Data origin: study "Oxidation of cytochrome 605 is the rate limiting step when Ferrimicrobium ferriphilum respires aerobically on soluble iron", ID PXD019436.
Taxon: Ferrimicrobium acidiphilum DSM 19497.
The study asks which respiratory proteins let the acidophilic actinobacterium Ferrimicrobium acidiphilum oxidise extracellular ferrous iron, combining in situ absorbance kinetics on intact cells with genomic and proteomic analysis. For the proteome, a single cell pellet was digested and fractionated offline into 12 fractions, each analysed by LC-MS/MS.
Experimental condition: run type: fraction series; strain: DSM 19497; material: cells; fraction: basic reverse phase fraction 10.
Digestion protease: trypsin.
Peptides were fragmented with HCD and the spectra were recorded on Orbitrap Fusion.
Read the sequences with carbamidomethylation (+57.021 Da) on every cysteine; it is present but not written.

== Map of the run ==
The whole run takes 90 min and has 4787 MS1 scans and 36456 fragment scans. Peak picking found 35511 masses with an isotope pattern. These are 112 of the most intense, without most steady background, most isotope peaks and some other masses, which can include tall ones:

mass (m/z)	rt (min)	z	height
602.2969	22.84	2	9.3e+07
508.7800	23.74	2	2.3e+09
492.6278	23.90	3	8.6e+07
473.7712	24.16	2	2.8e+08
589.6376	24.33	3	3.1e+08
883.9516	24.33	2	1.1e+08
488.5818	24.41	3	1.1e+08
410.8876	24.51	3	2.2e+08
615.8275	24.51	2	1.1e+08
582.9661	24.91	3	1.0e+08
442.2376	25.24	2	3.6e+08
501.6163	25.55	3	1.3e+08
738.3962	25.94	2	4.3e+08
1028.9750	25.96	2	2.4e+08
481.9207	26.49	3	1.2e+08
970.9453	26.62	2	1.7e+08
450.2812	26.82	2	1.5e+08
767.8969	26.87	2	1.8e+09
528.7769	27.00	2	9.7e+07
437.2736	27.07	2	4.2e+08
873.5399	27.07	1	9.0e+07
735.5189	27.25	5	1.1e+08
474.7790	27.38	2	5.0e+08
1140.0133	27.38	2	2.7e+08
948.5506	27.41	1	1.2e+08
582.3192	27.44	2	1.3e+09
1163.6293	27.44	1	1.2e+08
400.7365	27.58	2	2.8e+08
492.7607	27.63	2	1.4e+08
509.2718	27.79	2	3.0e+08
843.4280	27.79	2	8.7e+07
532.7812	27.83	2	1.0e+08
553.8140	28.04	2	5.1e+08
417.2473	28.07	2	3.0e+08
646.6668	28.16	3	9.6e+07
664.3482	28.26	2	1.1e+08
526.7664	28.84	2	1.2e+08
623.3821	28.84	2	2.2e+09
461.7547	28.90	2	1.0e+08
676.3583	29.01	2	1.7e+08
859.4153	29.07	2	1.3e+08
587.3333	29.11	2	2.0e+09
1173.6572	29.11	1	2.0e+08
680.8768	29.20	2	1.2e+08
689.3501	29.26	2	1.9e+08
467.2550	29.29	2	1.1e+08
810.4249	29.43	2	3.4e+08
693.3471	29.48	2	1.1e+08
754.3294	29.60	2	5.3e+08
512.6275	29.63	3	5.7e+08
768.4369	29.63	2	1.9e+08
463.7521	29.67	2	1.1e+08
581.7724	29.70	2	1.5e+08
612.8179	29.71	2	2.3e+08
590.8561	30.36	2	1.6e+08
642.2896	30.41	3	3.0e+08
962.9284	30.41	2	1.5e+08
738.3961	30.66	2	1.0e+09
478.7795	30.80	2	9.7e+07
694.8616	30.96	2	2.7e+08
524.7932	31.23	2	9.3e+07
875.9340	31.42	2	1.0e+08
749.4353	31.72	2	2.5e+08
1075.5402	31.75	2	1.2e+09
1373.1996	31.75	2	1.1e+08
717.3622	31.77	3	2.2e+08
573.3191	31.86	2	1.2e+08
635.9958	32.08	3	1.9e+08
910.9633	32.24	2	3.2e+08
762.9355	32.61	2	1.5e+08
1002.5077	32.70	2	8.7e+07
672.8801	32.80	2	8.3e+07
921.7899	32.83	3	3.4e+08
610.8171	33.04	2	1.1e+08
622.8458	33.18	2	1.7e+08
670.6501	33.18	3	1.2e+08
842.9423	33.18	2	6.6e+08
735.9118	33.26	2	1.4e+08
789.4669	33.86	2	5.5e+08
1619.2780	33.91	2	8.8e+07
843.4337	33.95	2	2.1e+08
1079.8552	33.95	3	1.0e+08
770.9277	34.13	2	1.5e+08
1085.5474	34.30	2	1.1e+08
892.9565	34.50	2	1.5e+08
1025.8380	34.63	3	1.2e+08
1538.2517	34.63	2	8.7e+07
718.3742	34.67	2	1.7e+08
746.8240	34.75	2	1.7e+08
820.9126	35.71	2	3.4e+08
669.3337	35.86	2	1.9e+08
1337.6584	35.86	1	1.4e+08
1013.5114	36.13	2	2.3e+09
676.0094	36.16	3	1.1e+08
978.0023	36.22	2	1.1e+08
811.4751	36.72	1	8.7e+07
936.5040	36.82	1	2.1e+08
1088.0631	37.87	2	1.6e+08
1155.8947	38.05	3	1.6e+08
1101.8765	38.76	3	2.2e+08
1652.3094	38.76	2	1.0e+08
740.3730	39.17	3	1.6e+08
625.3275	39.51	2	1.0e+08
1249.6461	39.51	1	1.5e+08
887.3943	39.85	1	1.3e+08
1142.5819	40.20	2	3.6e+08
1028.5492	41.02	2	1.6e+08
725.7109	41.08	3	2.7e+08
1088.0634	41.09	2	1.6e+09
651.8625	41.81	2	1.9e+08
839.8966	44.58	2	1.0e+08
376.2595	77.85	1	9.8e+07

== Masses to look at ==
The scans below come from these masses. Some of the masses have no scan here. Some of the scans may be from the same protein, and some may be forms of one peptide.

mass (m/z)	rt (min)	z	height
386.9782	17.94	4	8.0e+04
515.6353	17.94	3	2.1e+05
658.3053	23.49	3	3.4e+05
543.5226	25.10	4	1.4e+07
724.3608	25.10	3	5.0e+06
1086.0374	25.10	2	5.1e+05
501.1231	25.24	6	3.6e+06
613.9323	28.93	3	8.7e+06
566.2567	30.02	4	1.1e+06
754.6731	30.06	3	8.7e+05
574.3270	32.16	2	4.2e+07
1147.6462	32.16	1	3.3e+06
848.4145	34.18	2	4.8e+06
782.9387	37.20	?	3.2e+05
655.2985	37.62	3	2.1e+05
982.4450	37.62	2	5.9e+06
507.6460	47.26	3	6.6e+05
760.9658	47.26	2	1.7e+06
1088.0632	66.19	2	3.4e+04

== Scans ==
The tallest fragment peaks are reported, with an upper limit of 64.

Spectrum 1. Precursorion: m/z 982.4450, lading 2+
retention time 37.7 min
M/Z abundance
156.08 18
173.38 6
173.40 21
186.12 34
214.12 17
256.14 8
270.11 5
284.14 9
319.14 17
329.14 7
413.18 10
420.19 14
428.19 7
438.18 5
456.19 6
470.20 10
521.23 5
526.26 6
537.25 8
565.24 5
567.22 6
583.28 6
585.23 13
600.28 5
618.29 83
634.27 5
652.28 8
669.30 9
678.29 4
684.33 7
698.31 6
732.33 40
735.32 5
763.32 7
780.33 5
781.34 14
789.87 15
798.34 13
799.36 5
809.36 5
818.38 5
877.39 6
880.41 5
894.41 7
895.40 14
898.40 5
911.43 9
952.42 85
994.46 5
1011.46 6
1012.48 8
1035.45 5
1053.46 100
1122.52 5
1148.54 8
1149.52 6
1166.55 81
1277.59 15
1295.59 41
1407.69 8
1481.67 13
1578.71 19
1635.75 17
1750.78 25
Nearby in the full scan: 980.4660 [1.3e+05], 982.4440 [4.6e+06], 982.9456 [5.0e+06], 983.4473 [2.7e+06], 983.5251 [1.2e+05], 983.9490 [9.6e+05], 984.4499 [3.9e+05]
Plausible peptides:
1) NVDGPWELTGYNPTTYH | 99%
Source protein: Bacterial extracellular solute-binding protein (FEAC_15970, A0A0D8FTR0)
Peak annotations: 156.08 y1, 186.12 a2, 214.12 b2, 256.14 PW-CO internal, 270.11 DGP internal, 284.14 PW internal, 319.14 y2, 329.14 b3, 413.18 PWE internal, 420.19 y3, 456.19 DGPW internal, 470.20 GPWE internal, 521.23 y4, 526.26 PWEL internal, 600.28 y5-H2O, 618.29 y5, 669.30 b6, 684.33 PWELTG internal, 732.33 y6, 780.33 b7-H2O, 789.87 y13 2+, 798.34 b7, 809.36 y14-H2O 2+, 818.38 y14 2+, 877.39 y7-H2O, 894.41 b8-NH3, 895.40 y7, 911.43 b8, 952.42 y8, 994.46 b9-H2O, 1012.48 b9, 1035.45 y9-H2O, 1053.46 y9, 1148.54 y10-H2O, 1149.52 y10-NH3, 1166.55 y10, 1277.59 y11-H2O, 1295.59 y11, 1481.67 y12, 1578.71 y13, 1635.75 y14, 1750.78 y15

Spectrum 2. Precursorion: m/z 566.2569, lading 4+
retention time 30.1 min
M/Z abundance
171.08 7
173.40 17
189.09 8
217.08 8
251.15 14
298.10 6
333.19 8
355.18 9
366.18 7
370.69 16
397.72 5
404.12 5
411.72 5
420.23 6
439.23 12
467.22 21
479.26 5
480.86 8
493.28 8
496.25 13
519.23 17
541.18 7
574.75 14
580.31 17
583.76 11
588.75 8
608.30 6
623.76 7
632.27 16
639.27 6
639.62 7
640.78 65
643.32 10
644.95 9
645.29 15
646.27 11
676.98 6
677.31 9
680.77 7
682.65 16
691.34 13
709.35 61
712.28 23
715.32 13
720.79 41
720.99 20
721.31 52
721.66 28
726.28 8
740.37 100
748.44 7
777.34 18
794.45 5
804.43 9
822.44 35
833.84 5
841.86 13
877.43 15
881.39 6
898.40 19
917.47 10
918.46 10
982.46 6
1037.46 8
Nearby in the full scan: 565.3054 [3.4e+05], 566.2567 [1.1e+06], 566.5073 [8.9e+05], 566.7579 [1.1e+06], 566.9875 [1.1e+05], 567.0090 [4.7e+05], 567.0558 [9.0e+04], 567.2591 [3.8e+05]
Plausible peptides:
1) TDLHIELCNECHPFYTGR | 99%
Source protein: Large ribosomal subunit protein bL31 (rpmE, A0A0D8FYN5)
Peak annotations: 189.09 a2, 217.08 b2, 251.15 LH internal, 298.10 CH internal, 333.19 y3, 355.18 b6 2+, 366.18 DLH internal, 370.69 y6 2+, 404.12 CNE internal, 411.72 b7 2+, 467.22 b4, 479.26 DLHI internal, 480.86 y11 3+, 493.28 LHIE internal, 496.25 y4, 519.23 y8 2+, 541.18 NECH internal, 574.75 y9-H2O 2+, 580.31 b5, 583.76 y9 2+, 632.27 y10-NH3 2+, 640.78 y10 2+, 643.32 y5, 644.95 y15 3+, 645.29 y15 3+ 13C, 682.65 y16 3+, 691.34 b6-H2O, 709.35 b6, 712.28 y11-NH3 2+, 720.79 y11 2+, 720.99 y17 3+, 740.37 y6, 777.34 y12 2+, 804.43 b7-H2O, 822.44 b7, 841.86 y13 2+, 877.43 y7, 898.40 y14 2+, 982.46 b8, 1037.46 y8

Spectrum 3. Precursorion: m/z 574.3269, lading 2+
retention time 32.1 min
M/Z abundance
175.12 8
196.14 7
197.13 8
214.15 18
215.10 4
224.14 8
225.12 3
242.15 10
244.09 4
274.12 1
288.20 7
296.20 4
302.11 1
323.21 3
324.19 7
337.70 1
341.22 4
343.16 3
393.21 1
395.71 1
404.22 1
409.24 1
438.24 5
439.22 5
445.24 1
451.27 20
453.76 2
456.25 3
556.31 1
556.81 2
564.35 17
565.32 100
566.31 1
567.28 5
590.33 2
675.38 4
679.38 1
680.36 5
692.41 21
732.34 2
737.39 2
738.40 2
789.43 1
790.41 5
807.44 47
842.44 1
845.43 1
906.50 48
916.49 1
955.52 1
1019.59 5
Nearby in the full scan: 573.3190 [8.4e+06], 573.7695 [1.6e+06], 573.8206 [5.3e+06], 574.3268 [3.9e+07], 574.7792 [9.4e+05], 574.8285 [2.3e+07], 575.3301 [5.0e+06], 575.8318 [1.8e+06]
Plausible peptides:
1) QLVDQLYLR | 99%
Source protein: Bacterial extracellular solute-binding protein (FEAC_15970, A0A0D8FTR0)
Peak annotations: 175.12 y1, 214.15 a2, 215.10 VD internal, 224.14 b2-H2O, 225.12 b2-NH3, 242.15 b2, 244.09 DQ internal, 288.20 y2, 323.21 b3-H2O, 324.19 b3-NH3, 341.22 b3, 343.16 VDQ internal, 395.71 y6-NH3 2+, 404.22 y6 2+, 438.24 b4-H2O, 439.22 b4-NH3, 445.24 y7-NH3 2+, 451.27 y3, 453.76 y7 2+, 456.25 b4, 564.35 y4, 565.32 prec-H2O 2+, 567.28 b5-NH3, 675.38 y5-NH3, 679.38 b6-H2O, 680.36 b6-NH3, 692.41 y5, 789.43 y6-H2O, 790.41 y6-NH3, 807.44 y6, 842.44 b7-H2O, 906.50 y7, 955.52 b8-H2O, 1019.59 y8

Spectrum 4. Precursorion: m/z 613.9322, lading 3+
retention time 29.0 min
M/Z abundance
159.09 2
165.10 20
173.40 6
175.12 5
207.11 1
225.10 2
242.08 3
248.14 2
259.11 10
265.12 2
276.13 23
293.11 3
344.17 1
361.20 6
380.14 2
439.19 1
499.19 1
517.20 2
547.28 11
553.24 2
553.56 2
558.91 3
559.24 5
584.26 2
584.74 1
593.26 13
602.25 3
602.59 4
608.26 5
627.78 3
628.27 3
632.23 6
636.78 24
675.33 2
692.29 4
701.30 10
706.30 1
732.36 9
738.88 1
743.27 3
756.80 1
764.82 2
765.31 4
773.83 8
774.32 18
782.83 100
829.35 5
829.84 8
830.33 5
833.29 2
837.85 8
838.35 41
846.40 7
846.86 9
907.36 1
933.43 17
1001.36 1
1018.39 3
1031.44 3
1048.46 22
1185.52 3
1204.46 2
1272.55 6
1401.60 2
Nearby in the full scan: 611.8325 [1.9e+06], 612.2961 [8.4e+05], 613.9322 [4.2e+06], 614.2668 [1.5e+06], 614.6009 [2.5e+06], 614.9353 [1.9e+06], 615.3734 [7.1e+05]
Plausible peptides:
1) FQYESHDSNGQWWR | 99%
Source protein: SnoaL-like domain protein (FEAC_10700, A0A0D8FV33)
Peak annotations: 159.09 imm. W, 175.12 y1, 225.10 SH internal, 248.14 a2, 259.11 b2-NH3, 265.12 YE-CO internal, 276.13 b2, 293.11 YE internal, 344.17 y2-NH3, 361.20 y2, 380.14 YES internal, 439.19 b3, 517.20 YESH internal, 547.28 y3, 584.26 y9-H2O 2+, 593.26 y9 2+, 608.26 prec-NH3 3+, 627.78 y10-H2O 2+, 628.27 y10-NH3 2+, 636.78 y10 2+, 675.33 y4, 692.29 y11-H2O 2+, 701.30 y11 2+, 732.36 y5, 773.83 y12-H2O 2+, 774.32 b6-H2O, 782.83 y12 2+, 837.85 y13-H2O 2+, 838.35 y13-NH3 2+, 846.40 y6, 846.86 y13 2+, 907.36 b7, 933.43 y7, 1031.44 y8-NH3, 1048.46 y8, 1185.52 y9, 1272.55 y10, 1401.60 y11

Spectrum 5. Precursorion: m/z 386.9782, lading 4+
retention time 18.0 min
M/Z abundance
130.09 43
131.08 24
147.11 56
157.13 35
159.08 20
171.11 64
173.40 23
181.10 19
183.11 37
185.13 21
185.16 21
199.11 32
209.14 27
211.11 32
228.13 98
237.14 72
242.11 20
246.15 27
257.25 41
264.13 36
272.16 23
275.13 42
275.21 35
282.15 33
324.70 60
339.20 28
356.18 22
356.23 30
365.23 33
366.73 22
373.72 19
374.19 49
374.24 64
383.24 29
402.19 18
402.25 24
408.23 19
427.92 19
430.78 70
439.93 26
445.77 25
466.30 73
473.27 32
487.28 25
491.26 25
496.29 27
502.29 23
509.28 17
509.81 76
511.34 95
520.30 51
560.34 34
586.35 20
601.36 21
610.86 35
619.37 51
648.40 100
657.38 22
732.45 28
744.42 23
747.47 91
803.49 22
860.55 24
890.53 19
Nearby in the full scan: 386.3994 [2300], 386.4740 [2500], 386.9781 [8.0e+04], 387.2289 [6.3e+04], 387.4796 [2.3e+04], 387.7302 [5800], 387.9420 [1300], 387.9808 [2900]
Plausible peptides:
1) INPTTSAIVHHVKK | 99%
Source protein: NADH-quinone oxidoreductase subunit M (nuoM, A0A0D8FWL1)
Peak annotations: 130.09 y1-NH3, 131.08 SA-CO internal, 147.11 y1, 157.13 AI-CO internal, 159.08 SA internal, 171.11 PT-CO internal, 181.10 PT-H2O internal, 185.13 AI internal, 199.11 PT internal, 209.14 VH-CO internal, 211.11 b2-NH3, 228.13 b2, 237.14 VH internal, 272.16 SAI internal, 275.13 HH internal, 275.21 y2, 324.70 y5 2+, 365.23 HVK internal, 374.19 VHH internal, 374.24 y6 2+, 408.23 b4-H2O, 430.78 y7 2+, 439.93 y12 3+, 466.30 y8 2+, 473.27 VHHV internal, 487.28 IVHH internal, 502.29 HHVK internal, 509.28 b5-H2O, 509.81 y9 2+, 511.34 y4, 560.34 y10 2+, 610.86 y11 2+, 648.40 y5, 747.47 y6, 860.55 y7

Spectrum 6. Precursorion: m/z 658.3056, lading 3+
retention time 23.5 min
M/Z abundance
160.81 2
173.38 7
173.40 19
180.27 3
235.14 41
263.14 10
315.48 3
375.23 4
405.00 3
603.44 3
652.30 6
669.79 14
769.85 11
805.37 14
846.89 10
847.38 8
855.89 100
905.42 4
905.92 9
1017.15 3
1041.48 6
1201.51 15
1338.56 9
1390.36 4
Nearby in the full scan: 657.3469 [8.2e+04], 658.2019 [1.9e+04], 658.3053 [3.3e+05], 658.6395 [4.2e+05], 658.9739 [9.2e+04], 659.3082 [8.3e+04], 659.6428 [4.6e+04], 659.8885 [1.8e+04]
Plausible peptides:
1) YVTATVHCSCGNTFVTR | 99%
Source protein: Large ribosomal subunit protein bL31 (rpmE, A0A0D8FYN5)
Peak annotations: 235.14 a2, 263.14 b2, 375.23 y3, 652.30 prec-H2O 3+, 669.79 y11 2+, 769.85 y13 2+, 805.37 y14 2+, 846.89 y15-H2O 2+, 847.38 y15-NH3 2+, 855.89 y15 2+, 905.42 y16 2+, 905.92 y16 2+ 13C, 1041.48 y9, 1201.51 y10, 1338.56 y11

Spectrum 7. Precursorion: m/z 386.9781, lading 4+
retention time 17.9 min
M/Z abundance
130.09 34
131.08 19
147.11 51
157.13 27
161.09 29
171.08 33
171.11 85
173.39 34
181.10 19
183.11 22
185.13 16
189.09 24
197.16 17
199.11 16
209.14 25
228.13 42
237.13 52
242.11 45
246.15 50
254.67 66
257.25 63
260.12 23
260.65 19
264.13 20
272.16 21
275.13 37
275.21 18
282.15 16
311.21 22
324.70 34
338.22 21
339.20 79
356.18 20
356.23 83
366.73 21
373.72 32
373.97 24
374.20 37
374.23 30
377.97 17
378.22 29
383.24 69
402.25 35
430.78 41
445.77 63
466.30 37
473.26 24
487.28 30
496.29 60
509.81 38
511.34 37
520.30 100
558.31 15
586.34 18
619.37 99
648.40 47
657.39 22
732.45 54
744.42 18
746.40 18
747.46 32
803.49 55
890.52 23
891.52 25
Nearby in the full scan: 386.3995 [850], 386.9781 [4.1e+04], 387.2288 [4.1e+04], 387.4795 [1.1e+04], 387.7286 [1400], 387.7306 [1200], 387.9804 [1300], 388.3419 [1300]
Same precursor as scan 5 and at about the same time. Shared peaks include that scan's y4, y5, y5 2+, y6, y6 2+, y7 2+, y8 2+ and y9 2+.
Plausible peptides:
1) INPTTSAIVHHVKK | 99%
Source protein: NADH-quinone oxidoreductase subunit M (nuoM, A0A0D8FWL1)
Peak annotations: 130.09 y1-NH3, 147.11 y1, 228.13 b2, 275.21 y2, 324.70 y5 2+, 374.23 y6 2+, 430.78 y7 2+, 466.30 y8 2+, 509.81 y9 2+, 511.34 y4, 648.40 y5, 747.46 y6

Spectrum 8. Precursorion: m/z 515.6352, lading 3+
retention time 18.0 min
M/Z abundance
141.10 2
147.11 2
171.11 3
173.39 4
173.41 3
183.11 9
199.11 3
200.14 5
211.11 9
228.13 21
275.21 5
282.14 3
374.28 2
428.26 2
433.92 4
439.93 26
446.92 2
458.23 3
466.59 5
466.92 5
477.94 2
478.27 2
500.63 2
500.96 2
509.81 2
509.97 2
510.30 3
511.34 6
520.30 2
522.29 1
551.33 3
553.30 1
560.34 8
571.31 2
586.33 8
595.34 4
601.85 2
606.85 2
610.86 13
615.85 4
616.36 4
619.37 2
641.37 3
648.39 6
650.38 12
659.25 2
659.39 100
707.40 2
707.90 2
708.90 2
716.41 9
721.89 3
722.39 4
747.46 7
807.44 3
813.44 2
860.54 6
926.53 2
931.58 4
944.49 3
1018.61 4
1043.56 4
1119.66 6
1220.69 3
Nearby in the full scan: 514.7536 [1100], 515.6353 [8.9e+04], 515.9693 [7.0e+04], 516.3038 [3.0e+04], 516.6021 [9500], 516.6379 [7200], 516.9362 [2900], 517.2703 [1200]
The same neutral mass as scan 5, at another charge and at about the same time. The peaks in common include that scan's y4, y5, y6, y7, y9 2+, y10 2+, y11 2+ and y12 3+.
Plausible peptides:
1) INPTTSAIVHHVKK | 99%
Source protein: NADH-quinone oxidoreductase subunit M (nuoM, A0A0D8FWL1)
Peak annotations: 147.11 y1, 171.11 PT-CO internal, 199.11 PT internal, 200.14 a2, 211.11 b2-NH3, 228.13 b2, 275.21 y2, 374.28 y3, 439.93 y12 3+, 458.23 PTTSA internal, 477.94 y13 3+, 478.27 y13 3+ 13C, 509.81 y9 2+, 511.34 y4, 551.33 y10-H2O 2+, 560.34 y10 2+, 571.31 PTTSAI internal, 601.85 y11-H2O 2+, 610.86 y11 2+, 648.39 y5, 650.38 y12-H2O 2+, 659.39 y12 2+, 707.40 y13-H2O 2+, 707.90 y13-NH3 2+, 716.41 y13 2+, 747.46 y6, 860.54 y7, 931.58 y8, 1018.61 y9, 1119.66 y10

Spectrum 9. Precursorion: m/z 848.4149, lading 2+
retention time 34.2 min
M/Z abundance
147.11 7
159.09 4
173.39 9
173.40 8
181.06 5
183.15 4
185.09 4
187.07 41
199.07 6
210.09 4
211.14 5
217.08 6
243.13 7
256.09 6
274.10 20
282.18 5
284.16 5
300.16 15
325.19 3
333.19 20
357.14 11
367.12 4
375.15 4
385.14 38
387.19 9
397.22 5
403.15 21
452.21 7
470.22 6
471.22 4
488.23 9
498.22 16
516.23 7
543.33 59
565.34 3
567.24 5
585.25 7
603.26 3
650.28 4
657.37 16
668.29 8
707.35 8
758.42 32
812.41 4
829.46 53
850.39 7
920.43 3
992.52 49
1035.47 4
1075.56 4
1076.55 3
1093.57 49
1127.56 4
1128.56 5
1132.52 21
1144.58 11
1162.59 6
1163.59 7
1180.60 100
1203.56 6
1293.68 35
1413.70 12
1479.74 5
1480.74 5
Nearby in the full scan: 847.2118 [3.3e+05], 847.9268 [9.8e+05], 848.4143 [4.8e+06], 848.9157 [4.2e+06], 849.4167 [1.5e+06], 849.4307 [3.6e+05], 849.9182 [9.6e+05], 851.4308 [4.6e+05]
Plausible peptides:
1) ESGQ(+0.98)LSTYATNPLWK | 99%
Source protein: Bacterial extracellular solute-binding protein (FEAC_15970, A0A0D8FTR0)
Peak annotations: 147.11 y1, 159.09 imm. W, 183.15 PL-CO internal, 187.07 GQ(+0.98) internal, 199.07 b2-H2O, 211.14 PL internal, 217.08 b2, 243.13 Q(+0.98)L internal, 256.09 b3-H2O, 274.10 b3, 300.16 GQ(+0.98)L internal, 325.19 NPL internal, 333.19 y2, 375.15 a4, 385.14 b4-H2O, 387.19 SGQ(+0.98)L internal, 397.22 PLW internal, 403.15 b4, 488.23 a5, 498.22 b5-H2O, 516.23 b5, 543.33 y4, 585.25 b6-H2O, 603.26 b6, 657.37 y5, 758.42 y6, 829.46 y7, 992.52 y8, 1075.56 y9-H2O, 1076.55 y9-NH3, 1093.57 y9, 1162.59 y10-H2O, 1163.59 y10-H2O 13C, 1180.60 y10, 1293.68 y11, 1479.74 y13, 1480.74 y13 13C

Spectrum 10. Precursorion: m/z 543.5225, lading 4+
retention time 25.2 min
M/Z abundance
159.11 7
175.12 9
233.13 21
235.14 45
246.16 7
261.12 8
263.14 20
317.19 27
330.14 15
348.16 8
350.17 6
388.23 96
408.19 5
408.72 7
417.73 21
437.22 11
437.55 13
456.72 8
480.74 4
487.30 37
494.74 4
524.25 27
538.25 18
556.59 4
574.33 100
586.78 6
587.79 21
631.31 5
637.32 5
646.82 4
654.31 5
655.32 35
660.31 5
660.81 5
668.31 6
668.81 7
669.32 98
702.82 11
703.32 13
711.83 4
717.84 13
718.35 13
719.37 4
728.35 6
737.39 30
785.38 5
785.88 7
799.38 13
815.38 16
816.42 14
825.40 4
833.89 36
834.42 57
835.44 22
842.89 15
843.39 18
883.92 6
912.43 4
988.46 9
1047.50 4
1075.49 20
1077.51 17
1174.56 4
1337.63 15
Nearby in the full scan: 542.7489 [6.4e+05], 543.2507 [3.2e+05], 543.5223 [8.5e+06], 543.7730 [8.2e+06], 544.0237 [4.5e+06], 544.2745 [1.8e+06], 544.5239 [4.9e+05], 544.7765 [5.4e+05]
Plausible peptides:
1) YVSPQLHHDPYPYSVAAAR | 99%
Source protein: Bacterial extracellular solute-binding protein (FEAC_15970, A0A0D8FTR0)
Peak annotations: 175.12 y1, 233.13 PY-CO internal, 235.14 a2, 246.16 y2, 261.12 PY internal, 263.14 b2, 317.19 y3, 330.14 PYS-H2O internal, 348.16 PYS internal, 350.17 b3, 388.23 y4, 408.72 y8-H2O 2+, 417.73 y8 2+, 487.30 y5, 574.33 y6, 587.79 b10 2+, 660.31 b11-H2O 2+, 660.81 b11-H2O 2+ 13C, 669.32 b11 2+, 717.84 b12 2+, 718.35 b12 2+ 13C, 728.35 PQLHHD internal, 737.39 y7, 799.38 b13 2+, 833.89 b14-H2O 2+, 842.89 b14 2+, 843.39 b14 2+ 13C, 883.92 b15-NH3 2+, 1077.51 b9, 1174.56 b10, 1337.63 b11

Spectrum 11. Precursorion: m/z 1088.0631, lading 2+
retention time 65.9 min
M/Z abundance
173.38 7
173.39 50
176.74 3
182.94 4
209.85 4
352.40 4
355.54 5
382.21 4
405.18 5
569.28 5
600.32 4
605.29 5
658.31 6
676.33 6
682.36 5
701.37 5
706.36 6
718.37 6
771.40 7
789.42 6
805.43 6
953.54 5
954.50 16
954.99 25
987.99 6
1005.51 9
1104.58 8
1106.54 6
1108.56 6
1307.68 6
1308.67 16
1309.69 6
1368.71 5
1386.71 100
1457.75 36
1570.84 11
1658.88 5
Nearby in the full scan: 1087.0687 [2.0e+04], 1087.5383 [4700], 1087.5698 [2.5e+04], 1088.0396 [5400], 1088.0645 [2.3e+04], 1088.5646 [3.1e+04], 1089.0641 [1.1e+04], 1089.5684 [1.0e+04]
Plausible peptides: unknown

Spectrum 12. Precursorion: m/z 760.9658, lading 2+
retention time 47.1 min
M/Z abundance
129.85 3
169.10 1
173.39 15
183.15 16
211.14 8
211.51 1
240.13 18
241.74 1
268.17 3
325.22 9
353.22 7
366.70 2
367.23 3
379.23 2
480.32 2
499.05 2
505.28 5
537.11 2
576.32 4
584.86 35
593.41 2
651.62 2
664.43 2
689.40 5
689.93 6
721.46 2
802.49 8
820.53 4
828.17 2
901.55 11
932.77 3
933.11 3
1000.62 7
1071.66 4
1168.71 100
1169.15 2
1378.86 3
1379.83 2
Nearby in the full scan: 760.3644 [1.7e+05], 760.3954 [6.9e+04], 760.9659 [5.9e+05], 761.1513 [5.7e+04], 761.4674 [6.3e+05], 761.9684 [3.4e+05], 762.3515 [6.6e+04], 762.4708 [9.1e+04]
Plausible peptides:
1) AAPIPAVVILAGVMAK | 99%
Source protein: NADH-quinone oxidoreductase subunit M (nuoM, A0A0D8FWL1)
Peak annotations: 169.10 AP internal, 183.15 PI-CO internal, 211.14 PI internal, 240.13 b3, 268.17 PAV internal, 325.22 a4, 353.22 b4, 367.23 PAVV internal, 379.23 APIP internal, 480.32 PAVVI internal, 505.28 y5, 576.32 y6, 584.86 y12 2+, 689.40 y7, 689.93 y14 2+, 802.49 y8, 901.55 y9, 1000.62 y10, 1071.66 y11, 1168.71 y12

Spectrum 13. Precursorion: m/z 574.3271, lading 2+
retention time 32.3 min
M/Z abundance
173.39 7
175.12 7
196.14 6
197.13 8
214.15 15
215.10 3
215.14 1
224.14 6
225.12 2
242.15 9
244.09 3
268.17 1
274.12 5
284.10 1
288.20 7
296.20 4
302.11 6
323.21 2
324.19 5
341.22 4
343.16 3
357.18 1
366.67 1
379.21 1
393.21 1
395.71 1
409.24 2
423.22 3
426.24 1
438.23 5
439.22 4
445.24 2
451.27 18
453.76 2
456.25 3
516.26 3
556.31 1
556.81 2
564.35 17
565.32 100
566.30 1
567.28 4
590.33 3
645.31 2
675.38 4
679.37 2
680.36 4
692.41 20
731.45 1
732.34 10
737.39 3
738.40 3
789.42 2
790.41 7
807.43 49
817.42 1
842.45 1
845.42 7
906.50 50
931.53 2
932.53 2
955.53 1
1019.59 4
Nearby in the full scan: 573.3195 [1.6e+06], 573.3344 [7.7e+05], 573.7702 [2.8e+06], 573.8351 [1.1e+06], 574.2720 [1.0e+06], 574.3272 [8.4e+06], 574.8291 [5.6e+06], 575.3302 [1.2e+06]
The same precursor as scan 3 and at about the same time. The peaks in common include scan 3's y2, y3, y4, y5, y6, y7, y7 2+ and y8.
Plausible peptides:
1) QLVDQLYLR | 99%
Source protein: Bacterial extracellular solute-binding protein (FEAC_15970, A0A0D8FTR0)
Peak annotations: 175.12 y1, 214.15 a2, 215.10 VD internal, 224.14 b2-H2O, 225.12 b2-NH3, 242.15 b2, 244.09 DQ internal, 288.20 y2, 323.21 b3-H2O, 324.19 b3-NH3, 341.22 b3, 343.16 VDQ internal, 357.18 DQL internal, 395.71 y6-NH3 2+, 438.23 b4-H2O, 439.22 b4-NH3, 445.24 y7-NH3 2+, 451.27 y3, 453.76 y7 2+, 456.25 b4, 564.35 y4, 565.32 prec-H2O 2+, 567.28 b5-NH3, 675.38 y5-NH3, 679.37 b6-H2O, 680.36 b6-NH3, 692.41 y5, 789.42 y6-H2O, 790.41 y6-NH3, 807.43 y6, 906.50 y7, 955.53 b8-H2O, 1019.59 y8

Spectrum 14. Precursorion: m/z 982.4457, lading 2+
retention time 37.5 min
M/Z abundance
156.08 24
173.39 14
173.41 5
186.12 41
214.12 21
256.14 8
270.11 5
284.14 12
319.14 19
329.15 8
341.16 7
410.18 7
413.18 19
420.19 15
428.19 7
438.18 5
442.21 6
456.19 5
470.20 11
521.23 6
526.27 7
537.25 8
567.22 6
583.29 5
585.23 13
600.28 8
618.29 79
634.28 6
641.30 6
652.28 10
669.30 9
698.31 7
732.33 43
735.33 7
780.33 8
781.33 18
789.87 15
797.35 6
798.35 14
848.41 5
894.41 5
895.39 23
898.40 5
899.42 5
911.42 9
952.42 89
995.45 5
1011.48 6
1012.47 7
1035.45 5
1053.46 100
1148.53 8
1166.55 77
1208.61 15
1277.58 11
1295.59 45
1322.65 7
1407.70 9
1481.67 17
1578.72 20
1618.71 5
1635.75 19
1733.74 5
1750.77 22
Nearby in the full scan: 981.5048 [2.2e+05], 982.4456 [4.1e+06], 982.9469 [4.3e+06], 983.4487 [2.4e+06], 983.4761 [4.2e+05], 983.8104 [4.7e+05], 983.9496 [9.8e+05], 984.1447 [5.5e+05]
The same precursor as scan 1 and at about the same time. Recurring here: that scan's y9, y10, y11, y12, y13, y13 2+, y14 and y15.
Plausible peptides:
1) NVDGPWELTGYNPTTYH | 99%
Source protein: Bacterial extracellular solute-binding protein (FEAC_15970, A0A0D8FTR0)
Peak annotations: 156.08 y1, 186.12 a2, 214.12 b2, 256.14 PW-CO internal, 270.11 DGP internal, 284.14 PW internal, 319.14 y2, 329.15 b3, 341.16 GPW internal, 413.18 PWE internal, 420.19 y3, 456.19 DGPW internal, 470.20 GPWE internal, 521.23 y4, 526.27 PWEL internal, 600.28 y5-H2O, 618.29 y5, 652.28 b6-NH3, 669.30 b6, 732.33 y6, 780.33 b7-H2O, 789.87 y13 2+, 798.35 b7, 894.41 b8-NH3, 895.39 y7, 911.42 b8, 952.42 y8, 995.45 b9-NH3, 1012.47 b9, 1035.45 y9-H2O, 1053.46 y9, 1148.53 y10-H2O, 1166.55 y10, 1277.58 y11-H2O, 1295.59 y11, 1481.67 y12, 1578.72 y13, 1618.71 y14-NH3, 1635.75 y14, 1733.74 y15-NH3, 1750.77 y15

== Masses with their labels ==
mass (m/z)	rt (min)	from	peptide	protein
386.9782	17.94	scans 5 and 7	INPTTSAIVHHVKK	nuoM
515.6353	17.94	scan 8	INPTTSAIVHHVKK	nuoM
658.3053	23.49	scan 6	YVTATVHCSCGNTFVTR	rpmE
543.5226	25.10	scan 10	YVSPQLHHDPYPYSVAAAR	Bacterial extracellular solute-binding protein (A0A0D8FTR0)
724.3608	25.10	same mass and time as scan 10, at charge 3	YVSPQLHHDPYPYSVAAAR	Bacterial extracellular solute-binding protein (A0A0D8FTR0)
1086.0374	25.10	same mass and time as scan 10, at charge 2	YVSPQLHHDPYPYSVAAAR	Bacterial extracellular solute-binding protein (A0A0D8FTR0)
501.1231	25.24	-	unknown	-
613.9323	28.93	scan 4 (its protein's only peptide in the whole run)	FQYESHDSNGQWWR	SnoaL-like domain protein (A0A0D8FV33) (rests on one peptide)
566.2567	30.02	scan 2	TDLHIELCNECHPFYTGR	rpmE
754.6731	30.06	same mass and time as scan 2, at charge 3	TDLHIELCNECHPFYTGR	rpmE
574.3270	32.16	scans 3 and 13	QLVDQLYLR	Bacterial extracellular solute-binding protein (A0A0D8FTR0)
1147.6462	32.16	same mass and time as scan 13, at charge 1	QLVDQLYLR	Bacterial extracellular solute-binding protein (A0A0D8FTR0)
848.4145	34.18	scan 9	ESGQ(+0.98)LSTYATNPLWK	Bacterial extracellular solute-binding protein (A0A0D8FTR0)
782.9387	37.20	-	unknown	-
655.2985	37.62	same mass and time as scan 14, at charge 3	NVDGPWELTGYNPTTYH	Bacterial extracellular solute-binding protein (A0A0D8FTR0)
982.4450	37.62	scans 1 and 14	NVDGPWELTGYNPTTYH	Bacterial extracellular solute-binding protein (A0A0D8FTR0)
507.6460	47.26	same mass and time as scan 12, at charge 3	AAPIPAVVILAGVMAK	nuoM
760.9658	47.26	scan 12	AAPIPAVVILAGVMAK	nuoM
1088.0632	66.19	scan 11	unknown	-

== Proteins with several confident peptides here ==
- Scans 1, 3, 9, 10, 13 and 14: 4 peptides of Bacterial extracellular solute-binding protein (FEAC_15970, A0A0D8FTR0). These scans cover residues 261-292, 376-384 and 420-438 of its 637 residues.
- Scans 2 and 6: 2 peptides of Large ribosomal subunit protein bL31 (rpmE, A0A0D8FYN5). These scans cover residues 9-25 and 29-46 of its 72 residues.
- Scans 5, 7, 8 and 12: 2 peptides of NADH-quinone oxidoreductase subunit M (nuoM, A0A0D8FWL1). These scans cover residues 240-255 and 476-489 of its 511 residues.